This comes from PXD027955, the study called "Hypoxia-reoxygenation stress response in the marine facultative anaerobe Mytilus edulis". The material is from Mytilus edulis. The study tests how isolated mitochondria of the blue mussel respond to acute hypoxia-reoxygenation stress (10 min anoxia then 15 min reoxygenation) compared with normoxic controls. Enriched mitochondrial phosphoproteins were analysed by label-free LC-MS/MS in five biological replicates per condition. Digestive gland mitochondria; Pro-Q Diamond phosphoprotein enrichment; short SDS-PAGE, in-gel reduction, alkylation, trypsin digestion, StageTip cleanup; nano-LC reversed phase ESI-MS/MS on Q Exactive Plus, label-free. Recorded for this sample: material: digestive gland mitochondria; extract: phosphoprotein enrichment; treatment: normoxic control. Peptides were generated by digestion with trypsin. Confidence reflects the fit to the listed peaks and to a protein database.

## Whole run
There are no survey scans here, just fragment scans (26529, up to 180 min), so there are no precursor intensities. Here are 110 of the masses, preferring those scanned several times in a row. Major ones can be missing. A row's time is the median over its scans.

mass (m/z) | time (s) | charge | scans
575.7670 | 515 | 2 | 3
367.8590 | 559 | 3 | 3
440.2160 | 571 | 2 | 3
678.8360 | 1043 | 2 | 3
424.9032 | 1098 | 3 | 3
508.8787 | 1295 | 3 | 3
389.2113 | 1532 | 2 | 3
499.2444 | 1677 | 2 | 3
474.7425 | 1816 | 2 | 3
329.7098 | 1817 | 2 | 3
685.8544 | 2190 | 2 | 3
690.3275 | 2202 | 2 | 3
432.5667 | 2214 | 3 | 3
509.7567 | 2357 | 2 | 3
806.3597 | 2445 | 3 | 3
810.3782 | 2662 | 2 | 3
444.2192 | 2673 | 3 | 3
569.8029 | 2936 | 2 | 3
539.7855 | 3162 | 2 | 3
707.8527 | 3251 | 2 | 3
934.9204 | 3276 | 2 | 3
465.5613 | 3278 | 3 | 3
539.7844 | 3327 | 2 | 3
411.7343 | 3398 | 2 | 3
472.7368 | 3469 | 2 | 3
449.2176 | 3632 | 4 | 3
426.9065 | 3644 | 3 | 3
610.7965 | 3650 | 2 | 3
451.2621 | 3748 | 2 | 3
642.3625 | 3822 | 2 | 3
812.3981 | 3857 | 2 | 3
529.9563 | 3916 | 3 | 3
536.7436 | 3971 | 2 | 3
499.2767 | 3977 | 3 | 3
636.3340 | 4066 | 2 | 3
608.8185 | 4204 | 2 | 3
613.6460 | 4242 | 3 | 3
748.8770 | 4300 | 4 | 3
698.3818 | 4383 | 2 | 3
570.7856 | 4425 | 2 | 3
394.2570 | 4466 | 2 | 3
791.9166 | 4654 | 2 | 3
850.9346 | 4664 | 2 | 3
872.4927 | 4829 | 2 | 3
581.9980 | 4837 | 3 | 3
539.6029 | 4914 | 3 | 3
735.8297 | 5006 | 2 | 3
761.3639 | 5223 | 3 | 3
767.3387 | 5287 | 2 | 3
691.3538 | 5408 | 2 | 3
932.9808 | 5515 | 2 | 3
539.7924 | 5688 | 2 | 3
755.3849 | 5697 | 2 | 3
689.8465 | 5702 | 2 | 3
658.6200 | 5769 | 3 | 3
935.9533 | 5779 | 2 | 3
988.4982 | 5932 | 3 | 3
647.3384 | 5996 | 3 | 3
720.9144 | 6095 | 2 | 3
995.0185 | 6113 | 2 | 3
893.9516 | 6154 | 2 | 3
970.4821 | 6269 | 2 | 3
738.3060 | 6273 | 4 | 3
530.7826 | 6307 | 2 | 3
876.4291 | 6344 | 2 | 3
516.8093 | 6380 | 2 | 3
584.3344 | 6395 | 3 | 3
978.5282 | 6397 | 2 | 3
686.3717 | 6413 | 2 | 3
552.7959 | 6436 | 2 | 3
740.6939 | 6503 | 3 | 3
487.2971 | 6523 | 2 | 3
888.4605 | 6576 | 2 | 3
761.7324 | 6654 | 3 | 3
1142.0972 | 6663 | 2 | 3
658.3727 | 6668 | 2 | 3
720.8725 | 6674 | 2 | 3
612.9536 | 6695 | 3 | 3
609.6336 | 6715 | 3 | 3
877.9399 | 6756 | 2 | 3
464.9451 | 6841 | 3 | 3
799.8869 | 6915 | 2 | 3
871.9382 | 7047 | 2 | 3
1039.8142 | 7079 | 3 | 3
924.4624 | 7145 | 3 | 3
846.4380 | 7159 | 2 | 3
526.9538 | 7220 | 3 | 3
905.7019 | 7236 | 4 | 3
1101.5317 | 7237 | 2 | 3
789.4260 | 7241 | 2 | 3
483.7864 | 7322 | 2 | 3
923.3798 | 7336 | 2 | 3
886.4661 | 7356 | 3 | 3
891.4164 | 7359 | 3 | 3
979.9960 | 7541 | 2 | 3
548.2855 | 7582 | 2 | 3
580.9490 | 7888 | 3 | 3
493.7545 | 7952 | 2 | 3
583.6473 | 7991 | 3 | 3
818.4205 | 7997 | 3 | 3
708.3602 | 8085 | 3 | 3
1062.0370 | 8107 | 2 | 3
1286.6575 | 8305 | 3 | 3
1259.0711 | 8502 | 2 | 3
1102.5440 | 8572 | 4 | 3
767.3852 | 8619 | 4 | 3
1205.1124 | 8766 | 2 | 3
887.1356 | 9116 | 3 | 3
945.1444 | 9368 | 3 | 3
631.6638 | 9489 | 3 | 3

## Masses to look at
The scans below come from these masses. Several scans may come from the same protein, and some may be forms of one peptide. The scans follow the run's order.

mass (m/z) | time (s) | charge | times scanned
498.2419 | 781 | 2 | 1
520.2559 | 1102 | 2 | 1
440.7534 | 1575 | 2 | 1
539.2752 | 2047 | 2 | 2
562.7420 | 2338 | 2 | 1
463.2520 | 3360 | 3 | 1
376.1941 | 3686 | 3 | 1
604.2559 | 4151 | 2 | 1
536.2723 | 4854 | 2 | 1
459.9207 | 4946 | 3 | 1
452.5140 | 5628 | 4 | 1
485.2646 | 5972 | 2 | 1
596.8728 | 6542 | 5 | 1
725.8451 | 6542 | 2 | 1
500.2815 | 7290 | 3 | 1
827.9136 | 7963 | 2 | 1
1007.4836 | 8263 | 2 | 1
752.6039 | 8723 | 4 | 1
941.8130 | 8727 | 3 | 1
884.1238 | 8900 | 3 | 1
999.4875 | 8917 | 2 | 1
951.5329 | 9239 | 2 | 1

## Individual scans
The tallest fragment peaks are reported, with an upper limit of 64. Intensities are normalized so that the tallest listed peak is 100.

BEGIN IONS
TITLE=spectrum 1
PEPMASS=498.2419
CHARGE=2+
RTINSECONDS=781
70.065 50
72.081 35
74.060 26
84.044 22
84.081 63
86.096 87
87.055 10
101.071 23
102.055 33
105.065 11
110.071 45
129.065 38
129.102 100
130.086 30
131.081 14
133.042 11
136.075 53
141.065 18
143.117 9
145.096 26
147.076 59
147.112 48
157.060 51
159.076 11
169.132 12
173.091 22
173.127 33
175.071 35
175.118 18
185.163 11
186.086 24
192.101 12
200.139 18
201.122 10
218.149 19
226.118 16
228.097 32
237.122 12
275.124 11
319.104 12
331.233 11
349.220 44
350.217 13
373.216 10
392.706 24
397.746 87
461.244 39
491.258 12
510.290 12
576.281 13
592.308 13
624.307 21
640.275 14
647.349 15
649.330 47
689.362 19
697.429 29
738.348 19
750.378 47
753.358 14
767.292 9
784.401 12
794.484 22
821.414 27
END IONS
Suggested sequence: SSATGTC[Carbamidomethyl]IAK (very likely, 90%)
From: TOR1AIP (MEDL_7376, A0A8S3Q991)
Matched peaks: 129.10 y1-H2O; 86.10 Imm-L/I; 84.08 Imm-K-NH3; 147.08 a2; 157.06 b2-H2O; 147.11 y1; 649.33 y6; 750.38 y7; 175.07 b2; 228.10 b3-H2O; 130.09 y1-NH3; 821.41 y8; 74.06 Imm-T; 218.15 y2; 200.14 y2-H2O; 592.31 y5; 319.10 int. GTC[Carbamidomethyl]; 491.26 y4; 331.23 y3; 133.04 Imm-C(cam); 201.12 y2-NH3

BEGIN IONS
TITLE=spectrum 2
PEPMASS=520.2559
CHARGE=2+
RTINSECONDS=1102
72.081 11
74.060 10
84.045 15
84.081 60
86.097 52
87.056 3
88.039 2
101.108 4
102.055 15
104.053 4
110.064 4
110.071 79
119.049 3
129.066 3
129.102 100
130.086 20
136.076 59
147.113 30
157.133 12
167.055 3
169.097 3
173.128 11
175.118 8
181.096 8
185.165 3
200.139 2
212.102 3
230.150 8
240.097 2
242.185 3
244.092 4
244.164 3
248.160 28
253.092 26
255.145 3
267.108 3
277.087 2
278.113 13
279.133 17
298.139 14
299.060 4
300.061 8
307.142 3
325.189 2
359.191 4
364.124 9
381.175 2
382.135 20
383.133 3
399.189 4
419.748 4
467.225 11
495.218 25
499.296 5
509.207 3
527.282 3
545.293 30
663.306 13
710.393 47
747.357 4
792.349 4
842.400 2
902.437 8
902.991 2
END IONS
Suggested sequence: HDEIPAETK (near certain, 99%)
From: RING-type E3 ubiquitin transferase (MEDL_63597, A0A8S3VEH5)
Matched peaks: 129.10 y1-H2O; 110.07 Imm-H; 84.08 Imm-K-NH3; 86.10 Imm-L/I; 545.29 y5; 147.11 y1; 248.16 y2; 253.09 b2; 495.22 b4; 382.14 b3; 130.09 y1-NH3; 84.05 Imm-E-H2O; 102.06 Imm-E; 298.14 int. PAE; 663.31 b6; 467.23 a4; 74.06 Imm-T; 364.12 b3-H2O; 902.44 y8; 230.15 y2-H2O; 101.11 Imm-K; 359.19 y3-H2O; 399.19 int. PAET; 792.35 b7; 169.10 int. PA; 527.28 y5-H2O; 88.04 Imm-D

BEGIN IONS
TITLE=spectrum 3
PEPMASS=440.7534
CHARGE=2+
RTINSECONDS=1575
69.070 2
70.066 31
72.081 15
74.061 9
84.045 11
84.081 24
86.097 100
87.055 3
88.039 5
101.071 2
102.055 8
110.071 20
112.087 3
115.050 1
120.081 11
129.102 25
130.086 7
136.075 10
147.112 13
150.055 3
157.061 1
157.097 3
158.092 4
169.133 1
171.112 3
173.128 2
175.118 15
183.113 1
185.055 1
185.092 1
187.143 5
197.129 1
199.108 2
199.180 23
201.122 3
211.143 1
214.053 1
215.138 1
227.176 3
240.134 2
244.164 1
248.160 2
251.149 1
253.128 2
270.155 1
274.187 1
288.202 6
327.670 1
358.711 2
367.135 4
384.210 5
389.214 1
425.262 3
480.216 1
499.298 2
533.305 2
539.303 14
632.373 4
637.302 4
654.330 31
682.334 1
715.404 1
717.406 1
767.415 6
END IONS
Suggested sequence: LIDNHLR (near certain, 99%)
From: TOR1AIP (MEDL_7376, A0A8S3Q991)
Matched peaks: 86.10 Imm-L/I; 654.33 y5; 199.18 a2; 110.07 Imm-H; 175.12 y1; 539.30 y4; 767.42 y6; 288.20 y2; 88.04 Imm-D; 384.21 y6^2; 637.30 y5-NH3; 158.09 y1-NH3; 367.14 int. DNH; 87.06 Imm-N; 425.26 y3; 227.18 b2; 112.09 Imm-R-NH3; 270.16 y4^2; 251.15 int. HL; 327.67 y5^2; 480.22 int. IDNH

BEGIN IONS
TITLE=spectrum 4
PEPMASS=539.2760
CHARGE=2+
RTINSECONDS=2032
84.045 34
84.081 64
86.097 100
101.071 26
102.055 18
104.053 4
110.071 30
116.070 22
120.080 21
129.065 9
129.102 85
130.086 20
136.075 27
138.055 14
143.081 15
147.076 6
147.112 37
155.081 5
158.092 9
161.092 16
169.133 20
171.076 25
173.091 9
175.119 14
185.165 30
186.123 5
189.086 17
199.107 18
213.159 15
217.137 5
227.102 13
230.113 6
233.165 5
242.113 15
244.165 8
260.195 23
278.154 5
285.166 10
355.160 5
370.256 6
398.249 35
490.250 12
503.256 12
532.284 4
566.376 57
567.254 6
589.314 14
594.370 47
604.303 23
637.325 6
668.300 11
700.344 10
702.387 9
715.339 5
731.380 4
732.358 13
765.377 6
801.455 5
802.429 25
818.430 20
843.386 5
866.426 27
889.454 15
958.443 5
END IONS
Suggested sequence: STATQVDDLK (near certain, 99%)
From: Uncharacterized protein (MEDL_9947, A0A8S3QMV5)
Matched peaks: 86.10 Imm-L/I; 129.10 y1-H2O; 84.08 Imm-K-NH3; 147.11 y1; 84.05 Imm-Q-NH3; 101.07 Imm-Q; 171.08 b2-H2O; 260.20 y2; 818.43 y7; 130.09 y1-NH3; 189.09 b2; 161.09 a2; 889.45 y8; 242.11 b3-H2O; 589.31 y5; 490.25 y4; 700.34 y6-NH3

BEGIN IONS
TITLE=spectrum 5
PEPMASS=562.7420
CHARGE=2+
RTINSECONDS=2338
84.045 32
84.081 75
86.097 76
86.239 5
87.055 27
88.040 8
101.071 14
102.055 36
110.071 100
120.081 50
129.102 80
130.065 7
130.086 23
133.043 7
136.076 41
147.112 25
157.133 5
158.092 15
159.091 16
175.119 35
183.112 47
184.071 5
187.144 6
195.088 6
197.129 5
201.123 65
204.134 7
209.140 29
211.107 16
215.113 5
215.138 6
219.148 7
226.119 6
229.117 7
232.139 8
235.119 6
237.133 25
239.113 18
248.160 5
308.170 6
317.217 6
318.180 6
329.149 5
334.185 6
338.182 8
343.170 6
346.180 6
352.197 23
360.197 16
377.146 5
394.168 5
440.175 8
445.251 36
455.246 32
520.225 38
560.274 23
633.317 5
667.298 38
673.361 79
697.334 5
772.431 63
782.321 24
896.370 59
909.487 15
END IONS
Suggested sequence: EVNDFC[Carbamidomethyl]QGR (near certain, 99%)
From: Alpha-catulin (MEDL_10179, A0A8S3QF39)
Matched peaks: 201.12 a2; 896.37 y7; 120.08 Imm-F; 520.23 y4; 667.30 y5; 102.06 a1; 175.12 y1; 84.05 Imm-E-H2O; 87.06 Imm-N; 782.32 y6; 360.20 y3; 211.11 b2-H2O; 158.09 y1-NH3; 101.07 Imm-Q; 88.04 Imm-D; 440.18 b4-H2O; 232.14 y2; 229.12 b2; 133.04 Imm-C(cam); 343.17 y3-NH3; 377.15 int. NDF; 215.11 y2-NH3
Probably mixed in: ITHVLDVNGR/2 at m/z 562.31, with 215.14 b2; 346.18 y3; 352.20 b3; 445.25 y4; 560.27 y5; 673.36 y6; 772.43 y7; 909.49 y8

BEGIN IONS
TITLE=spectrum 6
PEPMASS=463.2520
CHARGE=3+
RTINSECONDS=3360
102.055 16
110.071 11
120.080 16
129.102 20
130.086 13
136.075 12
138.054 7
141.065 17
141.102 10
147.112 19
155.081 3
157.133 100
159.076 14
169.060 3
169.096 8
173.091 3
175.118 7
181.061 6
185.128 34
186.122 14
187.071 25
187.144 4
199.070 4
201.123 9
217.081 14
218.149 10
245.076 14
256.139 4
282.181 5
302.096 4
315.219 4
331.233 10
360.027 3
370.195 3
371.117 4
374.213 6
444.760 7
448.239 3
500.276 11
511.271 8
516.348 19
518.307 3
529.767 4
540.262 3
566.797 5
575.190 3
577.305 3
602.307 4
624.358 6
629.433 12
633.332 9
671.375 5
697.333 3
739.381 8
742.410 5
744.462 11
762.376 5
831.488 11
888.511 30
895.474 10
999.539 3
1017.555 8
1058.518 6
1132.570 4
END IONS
Suggested sequence: AIADEEEKKVQK (very likely, 90%)
From: a variant or close relative of Uncharacterized protein (MEDL_9947, A0A8S3QMV5)
Matched peaks: 157.13 a2; 185.13 b2; 888.51 y7; 129.10 y1-H2O; 147.11 y1; 102.06 Imm-E; 130.09 y1-NH3; 500.28 y8-H2O^2; 1017.56 y8; 444.76 y7^2; 566.80 y9^2; 602.31 y10^2; 1132.57 y9; 999.54 y8-H2O

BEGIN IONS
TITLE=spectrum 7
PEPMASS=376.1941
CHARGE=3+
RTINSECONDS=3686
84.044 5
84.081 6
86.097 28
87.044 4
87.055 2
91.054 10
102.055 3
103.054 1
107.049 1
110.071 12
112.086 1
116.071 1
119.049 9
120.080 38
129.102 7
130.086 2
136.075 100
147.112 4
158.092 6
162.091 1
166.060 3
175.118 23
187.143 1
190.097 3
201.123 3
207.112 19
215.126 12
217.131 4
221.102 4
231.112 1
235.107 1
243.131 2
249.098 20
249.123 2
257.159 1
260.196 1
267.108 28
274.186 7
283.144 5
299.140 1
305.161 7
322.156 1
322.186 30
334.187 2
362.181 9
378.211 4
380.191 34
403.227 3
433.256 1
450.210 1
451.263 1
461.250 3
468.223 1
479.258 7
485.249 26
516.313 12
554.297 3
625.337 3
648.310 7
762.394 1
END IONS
Suggested sequence: EHIVYYFR (near certain, 99%)
From: HCRTR2 (MEDL_42975, A0A8S3T978)
Matched peaks: 136.08 Imm-Y; 120.08 Imm-F; 380.19 b3; 322.19 y2; 86.10 Imm-L/I; 267.11 b2; 485.25 y3; 175.12 y1; 249.10 b2-H2O; 110.07 Imm-H; 362.18 b3-H2O; 305.16 y2-NH3; 479.26 b4; 648.31 y4; 158.09 y1-NH3; 84.04 Imm-E-H2O; 102.06 a1; 461.25 b4-H2O; 243.13 y3^2; 112.09 Imm-R-NH3; 468.22 y3-NH3; 451.26 a4

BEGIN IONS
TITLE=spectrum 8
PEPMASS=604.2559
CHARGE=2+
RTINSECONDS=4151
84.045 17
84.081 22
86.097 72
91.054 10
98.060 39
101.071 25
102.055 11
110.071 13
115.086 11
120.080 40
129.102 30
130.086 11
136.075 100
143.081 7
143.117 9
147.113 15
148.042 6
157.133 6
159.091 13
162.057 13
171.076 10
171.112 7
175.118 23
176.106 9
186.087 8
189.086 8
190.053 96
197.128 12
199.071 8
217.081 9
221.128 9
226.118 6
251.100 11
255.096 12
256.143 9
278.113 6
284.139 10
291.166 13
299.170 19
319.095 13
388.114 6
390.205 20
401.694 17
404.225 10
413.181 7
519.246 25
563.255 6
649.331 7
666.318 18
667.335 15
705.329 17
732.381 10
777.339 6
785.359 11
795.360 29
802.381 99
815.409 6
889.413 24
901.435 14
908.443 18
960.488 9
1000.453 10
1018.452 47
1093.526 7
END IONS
Suggested sequence: [Acetyl]-M[Oxidation]ESPWESQR (near certain, 99%)
From: Uncharacterized protein (MEDL_41114, A0A8S3T3F1)
Matched peaks: 802.38 y6; 190.05 b1; 1018.45 y8; 519.25 y4; 101.07 Imm-Q; 889.41 y7; 175.12 y1; 390.21 y3; 705.33 y5; 84.05 Imm-E-H2O; 401.69 y6^2; 162.06 a1; 159.09 Imm-W; 319.10 b2; 255.10 b2-CH4SO; 102.06 Imm-E; 785.36 y6-NH3; 1000.45 y8-H2O; 413.18 int. PWE; 388.11 b3-H2O

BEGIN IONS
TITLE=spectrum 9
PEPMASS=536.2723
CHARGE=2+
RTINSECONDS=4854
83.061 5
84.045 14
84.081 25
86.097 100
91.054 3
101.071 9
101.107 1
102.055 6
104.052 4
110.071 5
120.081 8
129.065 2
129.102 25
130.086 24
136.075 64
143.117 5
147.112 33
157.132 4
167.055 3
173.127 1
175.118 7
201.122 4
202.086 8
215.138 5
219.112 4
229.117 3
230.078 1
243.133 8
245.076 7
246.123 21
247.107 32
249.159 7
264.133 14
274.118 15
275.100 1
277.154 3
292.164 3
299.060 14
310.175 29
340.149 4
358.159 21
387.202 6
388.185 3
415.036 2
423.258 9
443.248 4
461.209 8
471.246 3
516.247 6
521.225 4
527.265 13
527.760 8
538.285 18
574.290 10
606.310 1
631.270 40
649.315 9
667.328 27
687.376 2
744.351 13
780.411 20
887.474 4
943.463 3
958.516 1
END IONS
Suggested sequence: QYLEDLYK (near certain, 99%)
From: E1.1.1.30 (MEDL_7977, A0A8S3QE46)
Matched peaks: 86.10 Imm-L/I; 136.08 Imm-Y; 631.27 b5-H2O; 147.11 y1; 310.18 y2; 667.33 y5; 84.08 Imm-K-NH3; 129.10 y1-H2O; 130.09 y1-NH3; 358.16 int. LED; 780.41 y6; 538.29 y4; 274.12 b2-H2O; 264.13 a2; 84.05 Imm-E-H2O; 527.27 p-H2O^2; 744.35 b6-H2O; 649.32 y5-H2O; 423.26 y3; 101.07 a1; 243.13 int. LE; 527.76 p-NH3^2; 245.08 int. ED; 249.16 int. YL-CO; 102.06 Imm-E; 387.20 b3-H2O; 516.25 b4-H2O; 215.14 int. LE-CO; 201.12 int. DL-CO; 340.15 int. LED-H2O; 521.23 int. YLED; 229.12 int. DL; 292.16 y2-H2O; 388.19 b3-NH3; 471.25 int. LEDL; 277.15 int. YL; 101.11 Imm-K; 275.10 b2-NH3

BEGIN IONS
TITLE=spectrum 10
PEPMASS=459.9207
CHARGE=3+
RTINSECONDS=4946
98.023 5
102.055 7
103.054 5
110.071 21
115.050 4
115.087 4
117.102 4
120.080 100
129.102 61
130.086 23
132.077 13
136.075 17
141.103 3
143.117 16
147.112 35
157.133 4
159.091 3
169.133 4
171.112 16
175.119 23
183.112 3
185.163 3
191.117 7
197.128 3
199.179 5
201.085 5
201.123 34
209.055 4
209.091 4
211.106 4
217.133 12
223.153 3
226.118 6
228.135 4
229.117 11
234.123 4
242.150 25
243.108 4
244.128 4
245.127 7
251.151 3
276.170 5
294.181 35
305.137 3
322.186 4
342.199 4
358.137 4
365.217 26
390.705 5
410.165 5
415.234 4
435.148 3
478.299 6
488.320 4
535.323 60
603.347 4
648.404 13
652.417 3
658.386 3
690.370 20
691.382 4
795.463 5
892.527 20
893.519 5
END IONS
Suggested sequence: NQDKPFIGLAFK (near certain, 99%)
From: FusA (MEDL_26918, A0A8S3RVW7)
Matched peaks: 120.08 Imm-F; 129.10 y1-H2O; 535.32 y5; 147.11 y1; 294.18 y2; 365.22 y3; 242.15 int. GLA; 130.09 y1-NH3; 892.53 y8; 171.11 int. IG; 143.12 int. IG-CO; 648.40 y6; 217.13 int. PF-CO; 245.13 int. PF; 478.30 y4; 276.17 y2-H2O; 244.13 int. DK; 415.23 int. PFIG; 358.14 b3; 243.11 b2; 183.11 y3^2

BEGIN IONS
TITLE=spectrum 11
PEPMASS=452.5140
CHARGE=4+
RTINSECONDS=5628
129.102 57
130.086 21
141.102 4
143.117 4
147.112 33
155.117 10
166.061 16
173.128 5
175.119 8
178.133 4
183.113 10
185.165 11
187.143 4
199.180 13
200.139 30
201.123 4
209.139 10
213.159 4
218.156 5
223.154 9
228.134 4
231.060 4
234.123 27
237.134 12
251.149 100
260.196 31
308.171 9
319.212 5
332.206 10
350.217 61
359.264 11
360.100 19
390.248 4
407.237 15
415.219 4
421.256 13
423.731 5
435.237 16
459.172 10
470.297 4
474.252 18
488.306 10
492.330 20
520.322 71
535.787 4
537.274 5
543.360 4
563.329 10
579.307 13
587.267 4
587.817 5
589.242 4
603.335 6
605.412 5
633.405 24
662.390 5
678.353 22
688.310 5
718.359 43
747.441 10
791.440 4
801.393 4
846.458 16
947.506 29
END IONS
Suggested sequence: LHVLGLNITKDDEVLK (near certain, 99%)
From: E1.1.1.30 (MEDL_7977, A0A8S3QE46)
Matched peaks: 251.15 b2; 520.32 b5; 350.22 b3; 129.10 y1-H2O; 718.36 y6; 147.11 y1; 260.20 y2; 200.14 int. LN-CO; 947.51 y8; 633.41 b6; 130.09 y1-NH3; 492.33 a5; 360.10 int. DDE; 474.25 y8^2; 846.46 y7; 407.24 int. HVLG; 579.31 y10-NH3^2; 237.13 int. HV; 359.26 y3; 185.17 int. VL-CO; 488.31 y4; 209.14 int. HV-CO; 332.21 b3-H2O; 459.17 int. DDEV; 223.15 a2; 603.34 y5; 423.73 y7^2; 587.82 y10^2; 605.41 a6; 415.22 y7-NH3^2; 231.06 int. DD; 228.13 int. LN; 213.16 int. VL; 470.30 y4-H2O

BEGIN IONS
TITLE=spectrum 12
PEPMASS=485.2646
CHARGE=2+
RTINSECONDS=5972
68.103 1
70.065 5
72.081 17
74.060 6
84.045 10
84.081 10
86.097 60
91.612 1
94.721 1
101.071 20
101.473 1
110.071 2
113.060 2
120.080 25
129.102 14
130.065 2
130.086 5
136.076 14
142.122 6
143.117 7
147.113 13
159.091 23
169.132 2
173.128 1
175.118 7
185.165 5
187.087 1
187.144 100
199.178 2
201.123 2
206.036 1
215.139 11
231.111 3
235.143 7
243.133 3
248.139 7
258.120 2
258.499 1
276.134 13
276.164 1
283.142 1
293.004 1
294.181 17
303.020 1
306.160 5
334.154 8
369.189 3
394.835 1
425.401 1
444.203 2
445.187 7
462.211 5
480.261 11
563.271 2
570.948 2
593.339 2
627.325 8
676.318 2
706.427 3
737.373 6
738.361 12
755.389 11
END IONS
Suggested sequence: TIQFWFK (near certain, 99%)
From: Homeobox domain-containing protein (MEDL_15929, A0A8S3QWY8)
Matched peaks: 187.14 a2; 86.10 Imm-L/I; 120.08 Imm-F; 159.09 Imm-W; 101.07 Imm-Q; 294.18 y2; 129.10 y1-H2O; 276.13 int. QF; 147.11 y1; 738.36 y5-NH3; 755.39 y5; 480.26 y3; 215.14 b2; 84.08 Imm-K-NH3; 84.05 Imm-Q-NH3; 334.15 int. FW; 627.33 y4; 248.14 int. QF-CO; 74.06 a1; 462.21 int. QFW; 130.09 y1-NH3; 306.16 int. FW-CO

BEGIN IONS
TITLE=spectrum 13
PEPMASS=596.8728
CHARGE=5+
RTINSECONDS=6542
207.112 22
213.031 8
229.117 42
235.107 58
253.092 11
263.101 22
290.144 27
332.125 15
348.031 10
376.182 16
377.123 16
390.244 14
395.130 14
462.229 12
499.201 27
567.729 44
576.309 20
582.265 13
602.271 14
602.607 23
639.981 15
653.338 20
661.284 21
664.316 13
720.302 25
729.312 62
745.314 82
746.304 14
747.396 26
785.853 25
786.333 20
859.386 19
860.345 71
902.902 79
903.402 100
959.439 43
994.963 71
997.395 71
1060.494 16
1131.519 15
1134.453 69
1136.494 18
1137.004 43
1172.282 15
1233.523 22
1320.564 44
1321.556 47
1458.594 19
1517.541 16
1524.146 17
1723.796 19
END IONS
Suggested sequence: IDFSC[Carbamidomethyl]PSGQAISFIHSVHHDYYEDR (near certain, 99%)
From: Dermatopontin (MEDL_51546, A0A8S3U5T7)
Matched peaks: 903.40 y14^2 iso1; 745.31 y5; 902.90 y14^2; 997.40 y7; 994.96 y16^2; 860.35 y6; 1134.45 y8; 729.31 y11^2; 235.11 int. FS; 1321.56 y10 iso1; 1320.56 y10; 567.73 y8^2; 959.44 y15^2; 229.12 b2; 290.14 y2; 499.20 y7^2; 720.30 b6; 785.85 y12^2; 602.61 y14^3 iso1; 1233.52 y9; 263.10 int. DF; 207.11 int. FS-CO; 859.39 y13^2; 376.18 b3; 602.27 y14^3; 253.09 int. HD

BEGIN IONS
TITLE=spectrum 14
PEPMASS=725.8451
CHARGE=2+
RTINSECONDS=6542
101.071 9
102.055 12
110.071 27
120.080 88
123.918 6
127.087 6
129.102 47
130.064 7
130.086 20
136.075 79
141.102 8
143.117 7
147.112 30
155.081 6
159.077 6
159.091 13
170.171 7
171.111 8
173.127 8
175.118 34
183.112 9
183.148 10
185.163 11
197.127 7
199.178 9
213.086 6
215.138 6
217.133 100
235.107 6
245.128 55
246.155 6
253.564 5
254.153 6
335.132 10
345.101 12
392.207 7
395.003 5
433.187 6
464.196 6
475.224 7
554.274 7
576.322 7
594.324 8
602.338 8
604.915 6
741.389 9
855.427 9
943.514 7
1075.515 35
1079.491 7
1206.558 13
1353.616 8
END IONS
Suggested sequence: unassigned

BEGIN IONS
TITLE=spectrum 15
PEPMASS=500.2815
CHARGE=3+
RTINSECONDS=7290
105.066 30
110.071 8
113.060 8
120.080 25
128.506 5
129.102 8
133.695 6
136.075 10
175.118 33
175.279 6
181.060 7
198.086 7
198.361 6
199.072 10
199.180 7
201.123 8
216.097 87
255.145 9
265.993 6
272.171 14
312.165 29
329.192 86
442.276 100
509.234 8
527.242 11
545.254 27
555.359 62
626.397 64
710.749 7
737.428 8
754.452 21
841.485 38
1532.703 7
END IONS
Suggested sequence: SQITDISQALLGPR (near certain, 99%)
From: RING-type E3 ubiquitin transferase (MEDL_63597, A0A8S3VEH5)
Matched peaks: 442.28 y4; 216.10 b2; 329.19 y3; 626.40 y6; 555.36 y5; 841.49 y8; 175.12 y1; 312.17 y3-NH3; 545.25 b5; 754.45 y7; 272.17 y2; 527.24 b5-H2O; 199.07 b2-NH3; 255.15 y2-NH3; 201.12 int. IS; 737.43 y7-NH3; 198.09 b2-H2O

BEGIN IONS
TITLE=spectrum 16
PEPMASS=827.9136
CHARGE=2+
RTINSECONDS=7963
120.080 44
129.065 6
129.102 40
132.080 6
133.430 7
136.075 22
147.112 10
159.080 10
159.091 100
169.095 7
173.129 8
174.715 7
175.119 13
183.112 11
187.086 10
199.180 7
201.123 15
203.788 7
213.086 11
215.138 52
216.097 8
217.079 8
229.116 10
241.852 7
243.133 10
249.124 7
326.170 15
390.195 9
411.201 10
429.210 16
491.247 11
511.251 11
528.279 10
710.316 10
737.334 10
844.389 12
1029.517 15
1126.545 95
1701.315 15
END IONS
Suggested sequence: EIWVPDLYFTNEK selected as M+1 (near certain, 99%)
From: Gamma-aminobutyric acid receptor subunit beta (MEDL_54884, A0A8S3U9Z7)
Matched peaks: 159.09 Imm-W; 1126.55 y9; 215.14 a2; 120.08 Imm-F; 129.10 y1-H2O; 136.08 Imm-Y; 429.21 b3; 326.17 int. PDL; 201.12 int. DL-CO; 213.09 int. PD; 491.25 y4; 147.11 y1; 528.28 b4; 229.12 int. DL; 243.13 b2; 411.20 b3-H2O; 390.20 y3; 216.10 int. TN; 249.12 int. FT

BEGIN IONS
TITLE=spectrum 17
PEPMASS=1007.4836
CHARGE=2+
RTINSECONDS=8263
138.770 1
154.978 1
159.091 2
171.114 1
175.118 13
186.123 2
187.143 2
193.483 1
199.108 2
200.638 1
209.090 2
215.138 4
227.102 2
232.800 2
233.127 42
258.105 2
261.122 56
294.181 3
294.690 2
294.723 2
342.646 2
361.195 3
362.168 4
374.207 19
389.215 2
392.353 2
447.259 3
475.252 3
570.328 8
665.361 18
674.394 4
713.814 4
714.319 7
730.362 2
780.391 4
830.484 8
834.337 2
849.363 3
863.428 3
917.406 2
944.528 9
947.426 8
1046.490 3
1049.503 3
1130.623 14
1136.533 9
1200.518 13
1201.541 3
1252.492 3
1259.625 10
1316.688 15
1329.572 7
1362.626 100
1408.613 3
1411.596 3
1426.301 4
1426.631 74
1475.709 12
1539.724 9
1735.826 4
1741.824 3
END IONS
Suggested sequence: LTPYLPESWM[Oxidation]DYLVDR (near certain, 99%)
From: E1.1.1.30 (MEDL_7977, A0A8S3QE46)
Matched peaks: 1362.63 y11-CH4SO; 1426.63 y11; 374.21 int. PYL; 665.36 y5; 175.12 y1; 1200.52 y9; 1475.71 y12-CH4SO; 1539.72 y12; 1136.53 y9-CH4SO; 570.33 b5-H2O; 1329.57 y10; 714.32 y11^2 iso1; 1735.83 y14-CH4SO; 713.81 y11^2; 780.39 y6; 362.17 int. TPY; 215.14 b2; 1049.50 y8-CH4SO; 475.25 b4; 447.26 a4; 1408.61 y11-H2O; 294.18 b3-H2O; 187.14 a2; 389.22 y3; 159.09 Imm-W

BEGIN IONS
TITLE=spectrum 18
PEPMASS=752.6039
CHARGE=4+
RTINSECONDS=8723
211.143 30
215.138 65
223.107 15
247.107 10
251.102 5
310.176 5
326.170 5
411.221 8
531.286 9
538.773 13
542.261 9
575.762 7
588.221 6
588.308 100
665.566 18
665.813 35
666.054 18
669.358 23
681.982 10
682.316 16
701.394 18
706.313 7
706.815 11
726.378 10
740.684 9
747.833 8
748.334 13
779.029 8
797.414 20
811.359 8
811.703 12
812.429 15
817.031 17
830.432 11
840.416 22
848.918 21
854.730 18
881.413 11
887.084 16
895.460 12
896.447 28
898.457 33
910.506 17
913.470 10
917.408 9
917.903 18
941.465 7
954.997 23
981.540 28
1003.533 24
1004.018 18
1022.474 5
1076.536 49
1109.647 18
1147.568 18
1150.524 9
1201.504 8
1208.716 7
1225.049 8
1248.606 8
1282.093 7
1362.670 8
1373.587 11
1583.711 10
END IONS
Suggested sequence: unidentified

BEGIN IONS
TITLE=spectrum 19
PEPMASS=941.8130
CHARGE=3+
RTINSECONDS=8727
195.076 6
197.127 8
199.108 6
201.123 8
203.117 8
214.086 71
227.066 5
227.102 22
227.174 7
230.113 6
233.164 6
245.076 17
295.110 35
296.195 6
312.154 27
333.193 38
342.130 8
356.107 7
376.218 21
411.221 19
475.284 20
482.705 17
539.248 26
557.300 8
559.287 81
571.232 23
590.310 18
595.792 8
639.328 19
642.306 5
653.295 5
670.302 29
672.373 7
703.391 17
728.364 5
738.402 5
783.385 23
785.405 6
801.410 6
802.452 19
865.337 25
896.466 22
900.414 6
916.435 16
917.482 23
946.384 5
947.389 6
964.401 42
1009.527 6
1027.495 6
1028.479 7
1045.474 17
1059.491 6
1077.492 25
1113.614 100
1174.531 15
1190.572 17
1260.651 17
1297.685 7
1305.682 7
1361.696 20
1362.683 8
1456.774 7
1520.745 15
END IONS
Suggested sequence: no confident match
A peptide near this m/z would explain some peaks: LFDQWEDNDEDELEEDELPEWK/3 at m/z 941.73, with 333.19 y2; 559.29 y4; 672.37 y5; 801.41 y6; 916.44 y7; 1174.53 y9

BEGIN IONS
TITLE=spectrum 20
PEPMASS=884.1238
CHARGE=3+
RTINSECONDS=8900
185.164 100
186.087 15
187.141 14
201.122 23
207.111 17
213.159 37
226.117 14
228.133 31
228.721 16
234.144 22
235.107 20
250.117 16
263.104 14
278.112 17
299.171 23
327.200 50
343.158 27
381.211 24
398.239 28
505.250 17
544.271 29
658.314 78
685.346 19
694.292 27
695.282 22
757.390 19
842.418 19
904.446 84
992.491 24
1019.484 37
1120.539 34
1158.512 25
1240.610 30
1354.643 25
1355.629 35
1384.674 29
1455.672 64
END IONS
Suggested sequence: VLNALNDLDKVTSFTDFVNYFSK (very likely, 90%)
From: Alpha-catulin (MEDL_10179, A0A8S3QF39)
Matched peaks: 185.16 a2; 904.45 y7; 658.31 y5; 1455.67 y12; 327.20 b3; 1019.48 y8; 213.16 b2; 1120.54 y9; 228.13 int. LN; 544.27 y4; 398.24 b4; 343.16 int. LND; 1354.64 y11; 381.21 y3; 201.12 int. VT; 299.17 int. LNA; 234.14 y2; 235.11 int. SF; 757.39 y6; 207.11 int. SF-CO; 278.11 int. NY; 250.12 int. NY-CO; 186.09 int. NA

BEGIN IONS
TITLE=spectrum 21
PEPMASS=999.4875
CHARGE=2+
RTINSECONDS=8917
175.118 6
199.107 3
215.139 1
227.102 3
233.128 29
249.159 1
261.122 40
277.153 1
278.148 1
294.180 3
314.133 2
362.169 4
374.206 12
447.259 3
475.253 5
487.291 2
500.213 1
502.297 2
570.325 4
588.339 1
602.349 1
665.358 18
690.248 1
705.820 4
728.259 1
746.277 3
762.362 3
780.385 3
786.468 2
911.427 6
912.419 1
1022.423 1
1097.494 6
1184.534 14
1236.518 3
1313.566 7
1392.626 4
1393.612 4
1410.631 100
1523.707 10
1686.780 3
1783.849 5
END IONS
Relative to scan 17, the neutral mass is about 15.99 Da lighter. Shared peaks include scan 17's b2, b4, y1, y5 and y6. Moved by the same mass, divided by the ion's charge: scan 17's y9 to 1184.53, y10 to 1313.57, y11 to 1410.63, y11^2 to 705.82, y12 to 1523.71.
Suggested sequence: LTPYLPESWMDYLVDR (near certain, 99%)
From: E1.1.1.30 (MEDL_7977, A0A8S3QE46)
Matched peaks: 1410.63 y11; 261.12 int. PY; 233.13 int. PY-CO; 665.36 y5; 1184.53 y9; 374.21 int. PYL; 1523.71 y12; 1313.57 y10; 175.12 y1; 911.43 y7; 1097.49 y8; 475.25 b4; 570.33 b5-H2O; 705.82 y11^2; 1392.63 y11-H2O; 362.17 int. TPY; 1393.61 y11-NH3; 447.26 a4; 780.39 y6; 227.10 int. PE; 1686.78 y13; 294.18 b3-H2O; 199.11 int. TP; 762.36 y12^2; 746.28 int. PESWMD; 502.30 y4; 314.13 int. PES; 249.16 int. YL-CO; 277.15 int. YL; 588.34 b5; 500.21 int. PESW; 215.14 b2

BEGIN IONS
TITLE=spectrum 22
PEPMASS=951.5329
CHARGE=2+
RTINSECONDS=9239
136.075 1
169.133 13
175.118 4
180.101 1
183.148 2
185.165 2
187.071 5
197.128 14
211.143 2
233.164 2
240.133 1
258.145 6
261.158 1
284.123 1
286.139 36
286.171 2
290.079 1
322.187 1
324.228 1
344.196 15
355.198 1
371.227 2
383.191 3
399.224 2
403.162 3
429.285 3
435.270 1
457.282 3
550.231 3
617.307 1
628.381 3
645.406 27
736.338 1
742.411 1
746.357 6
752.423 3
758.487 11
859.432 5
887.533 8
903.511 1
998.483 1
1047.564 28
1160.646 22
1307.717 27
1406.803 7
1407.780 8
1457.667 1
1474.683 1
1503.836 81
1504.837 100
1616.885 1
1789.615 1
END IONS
Suggested sequence: ADVIPVFLC[Carbamidomethyl]EIPLLFR (near certain, 99%)
From: 4-hydroxybutyrate coenzyme A transferase (MEDL_55371, A0A8S3UIK1)
Matched peaks: 1504.84 y12 iso1; 1503.84 y12; 286.14 b3; 1047.56 y8; 645.41 y5; 1307.72 y10; 1160.65 y9; 344.20 int. PVF; 197.13 int. PV; 169.13 int. PV-CO; 758.49 y6; 887.53 y7; 258.15 a3; 746.36 int. PVFLC[Carbamidomethyl]E; 187.07 b2; 175.12 y1; 457.28 int. IPVF; 628.38 y5-NH3; 550.23 int. FLC[Carbamidomethyl]E; 752.42 y12^2; 403.16 int. LC[Carbamidomethyl]E; 211.14 int. IP; 233.16 int. FL-CO; 371.23 a4; 183.15 int. IP-CO; 399.22 b4; 435.27 y3; 261.16 int. FL; 322.19 y2; 290.08 int. C[Carbamidomethyl]E; 324.23 int. IPL; 742.41 b7; 617.31 int. PVFLC[Carbamidomethyl]

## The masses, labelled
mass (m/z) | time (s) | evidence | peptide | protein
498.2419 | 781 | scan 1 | SSATGTC[Carbamidomethyl]IAK | TOR1AIP (A0A8S3Q991)
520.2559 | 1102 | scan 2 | HDEIPAETK | RING-type E3 ubiquitin transferase (A0A8S3VEH5)
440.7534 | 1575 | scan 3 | LIDNHLR | TOR1AIP (A0A8S3Q991)
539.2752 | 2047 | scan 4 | STATQVDDLK | Uncharacterized protein (A0A8S3QMV5)
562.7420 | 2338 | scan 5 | EVNDFC[Carbamidomethyl]QGR | Alpha-catulin (A0A8S3QF39)
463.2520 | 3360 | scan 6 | AIADEEEKKVQK | a variant or close relative of Uncharacterized protein (A0A8S3QMV5)
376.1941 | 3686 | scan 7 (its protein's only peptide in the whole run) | EHIVYYFR | HCRTR2 (A0A8S3T978) (rests on one peptide)
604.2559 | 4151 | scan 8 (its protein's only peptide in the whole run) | [Acetyl]-M[Oxidation]ESPWESQR | Uncharacterized protein (A0A8S3T3F1) (rests on one peptide)
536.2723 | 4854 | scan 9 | QYLEDLYK | E1.1.1.30 (A0A8S3QE46)
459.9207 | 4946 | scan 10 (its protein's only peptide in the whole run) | NQDKPFIGLAFK | FusA (A0A8S3RVW7) (rests on one peptide)
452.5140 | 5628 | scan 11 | LHVLGLNITKDDEVLK | E1.1.1.30 (A0A8S3QE46)
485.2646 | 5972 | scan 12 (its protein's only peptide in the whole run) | TIQFWFK | Homeobox domain-containing protein (A0A8S3QWY8) (rests on one peptide)
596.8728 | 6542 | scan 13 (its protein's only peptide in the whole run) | IDFSC[Carbamidomethyl]PSGQAISFIHSVHHDYYEDR | Dermatopontin (A0A8S3U5T7) (rests on one peptide)
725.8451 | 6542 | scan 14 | unknown | -
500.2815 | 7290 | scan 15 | SQITDISQALLGPR | RING-type E3 ubiquitin transferase (A0A8S3VEH5)
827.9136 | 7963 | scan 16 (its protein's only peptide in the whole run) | EIWVPDLYFTNEK selected as M+1 | Gamma-aminobutyric acid receptor subunit beta (A0A8S3U9Z7) (rests on one peptide)
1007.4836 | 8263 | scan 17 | LTPYLPESWM[Oxidation]DYLVDR | E1.1.1.30 (A0A8S3QE46)
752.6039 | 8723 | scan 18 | unknown | -
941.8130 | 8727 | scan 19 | unknown | -
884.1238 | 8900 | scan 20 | VLNALNDLDKVTSFTDFVNYFSK | Alpha-catulin (A0A8S3QF39)
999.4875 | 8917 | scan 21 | LTPYLPESWMDYLVDR | E1.1.1.30 (A0A8S3QE46)
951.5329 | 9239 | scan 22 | ADVIPVFLC[Carbamidomethyl]EIPLLFR | 4-hydroxybutyrate coenzyme A transferase (A0A8S3UIK1)

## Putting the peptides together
- Scans 1 and 3: 2 peptides of TOR1AIP (MEDL_7376, A0A8S3Q991). These scans cover residues 192-201 and 304-310 of its 347 residues.
- Scans 2 and 15: 2 peptides of RING-type E3 ubiquitin transferase (MEDL_63597, A0A8S3VEH5). These scans cover residues 26-39 and 122-130 of its 301 residues.
- Scans 4 and 6: 2 peptides of Uncharacterized protein (MEDL_9947, A0A8S3QMV5) or of its close relatives.
- Scans 5 and 20: 2 peptides of Alpha-catulin (MEDL_10179, A0A8S3QF39). These scans cover residues 179-201 and 541-549 of its 794 residues.
- Scans 9, 11, 17 and 21: 3 peptides of E1.1.1.30 (MEDL_7977, A0A8S3QE46). These scans cover residues 65-80, 237-244 and 295-310 of its 317 residues.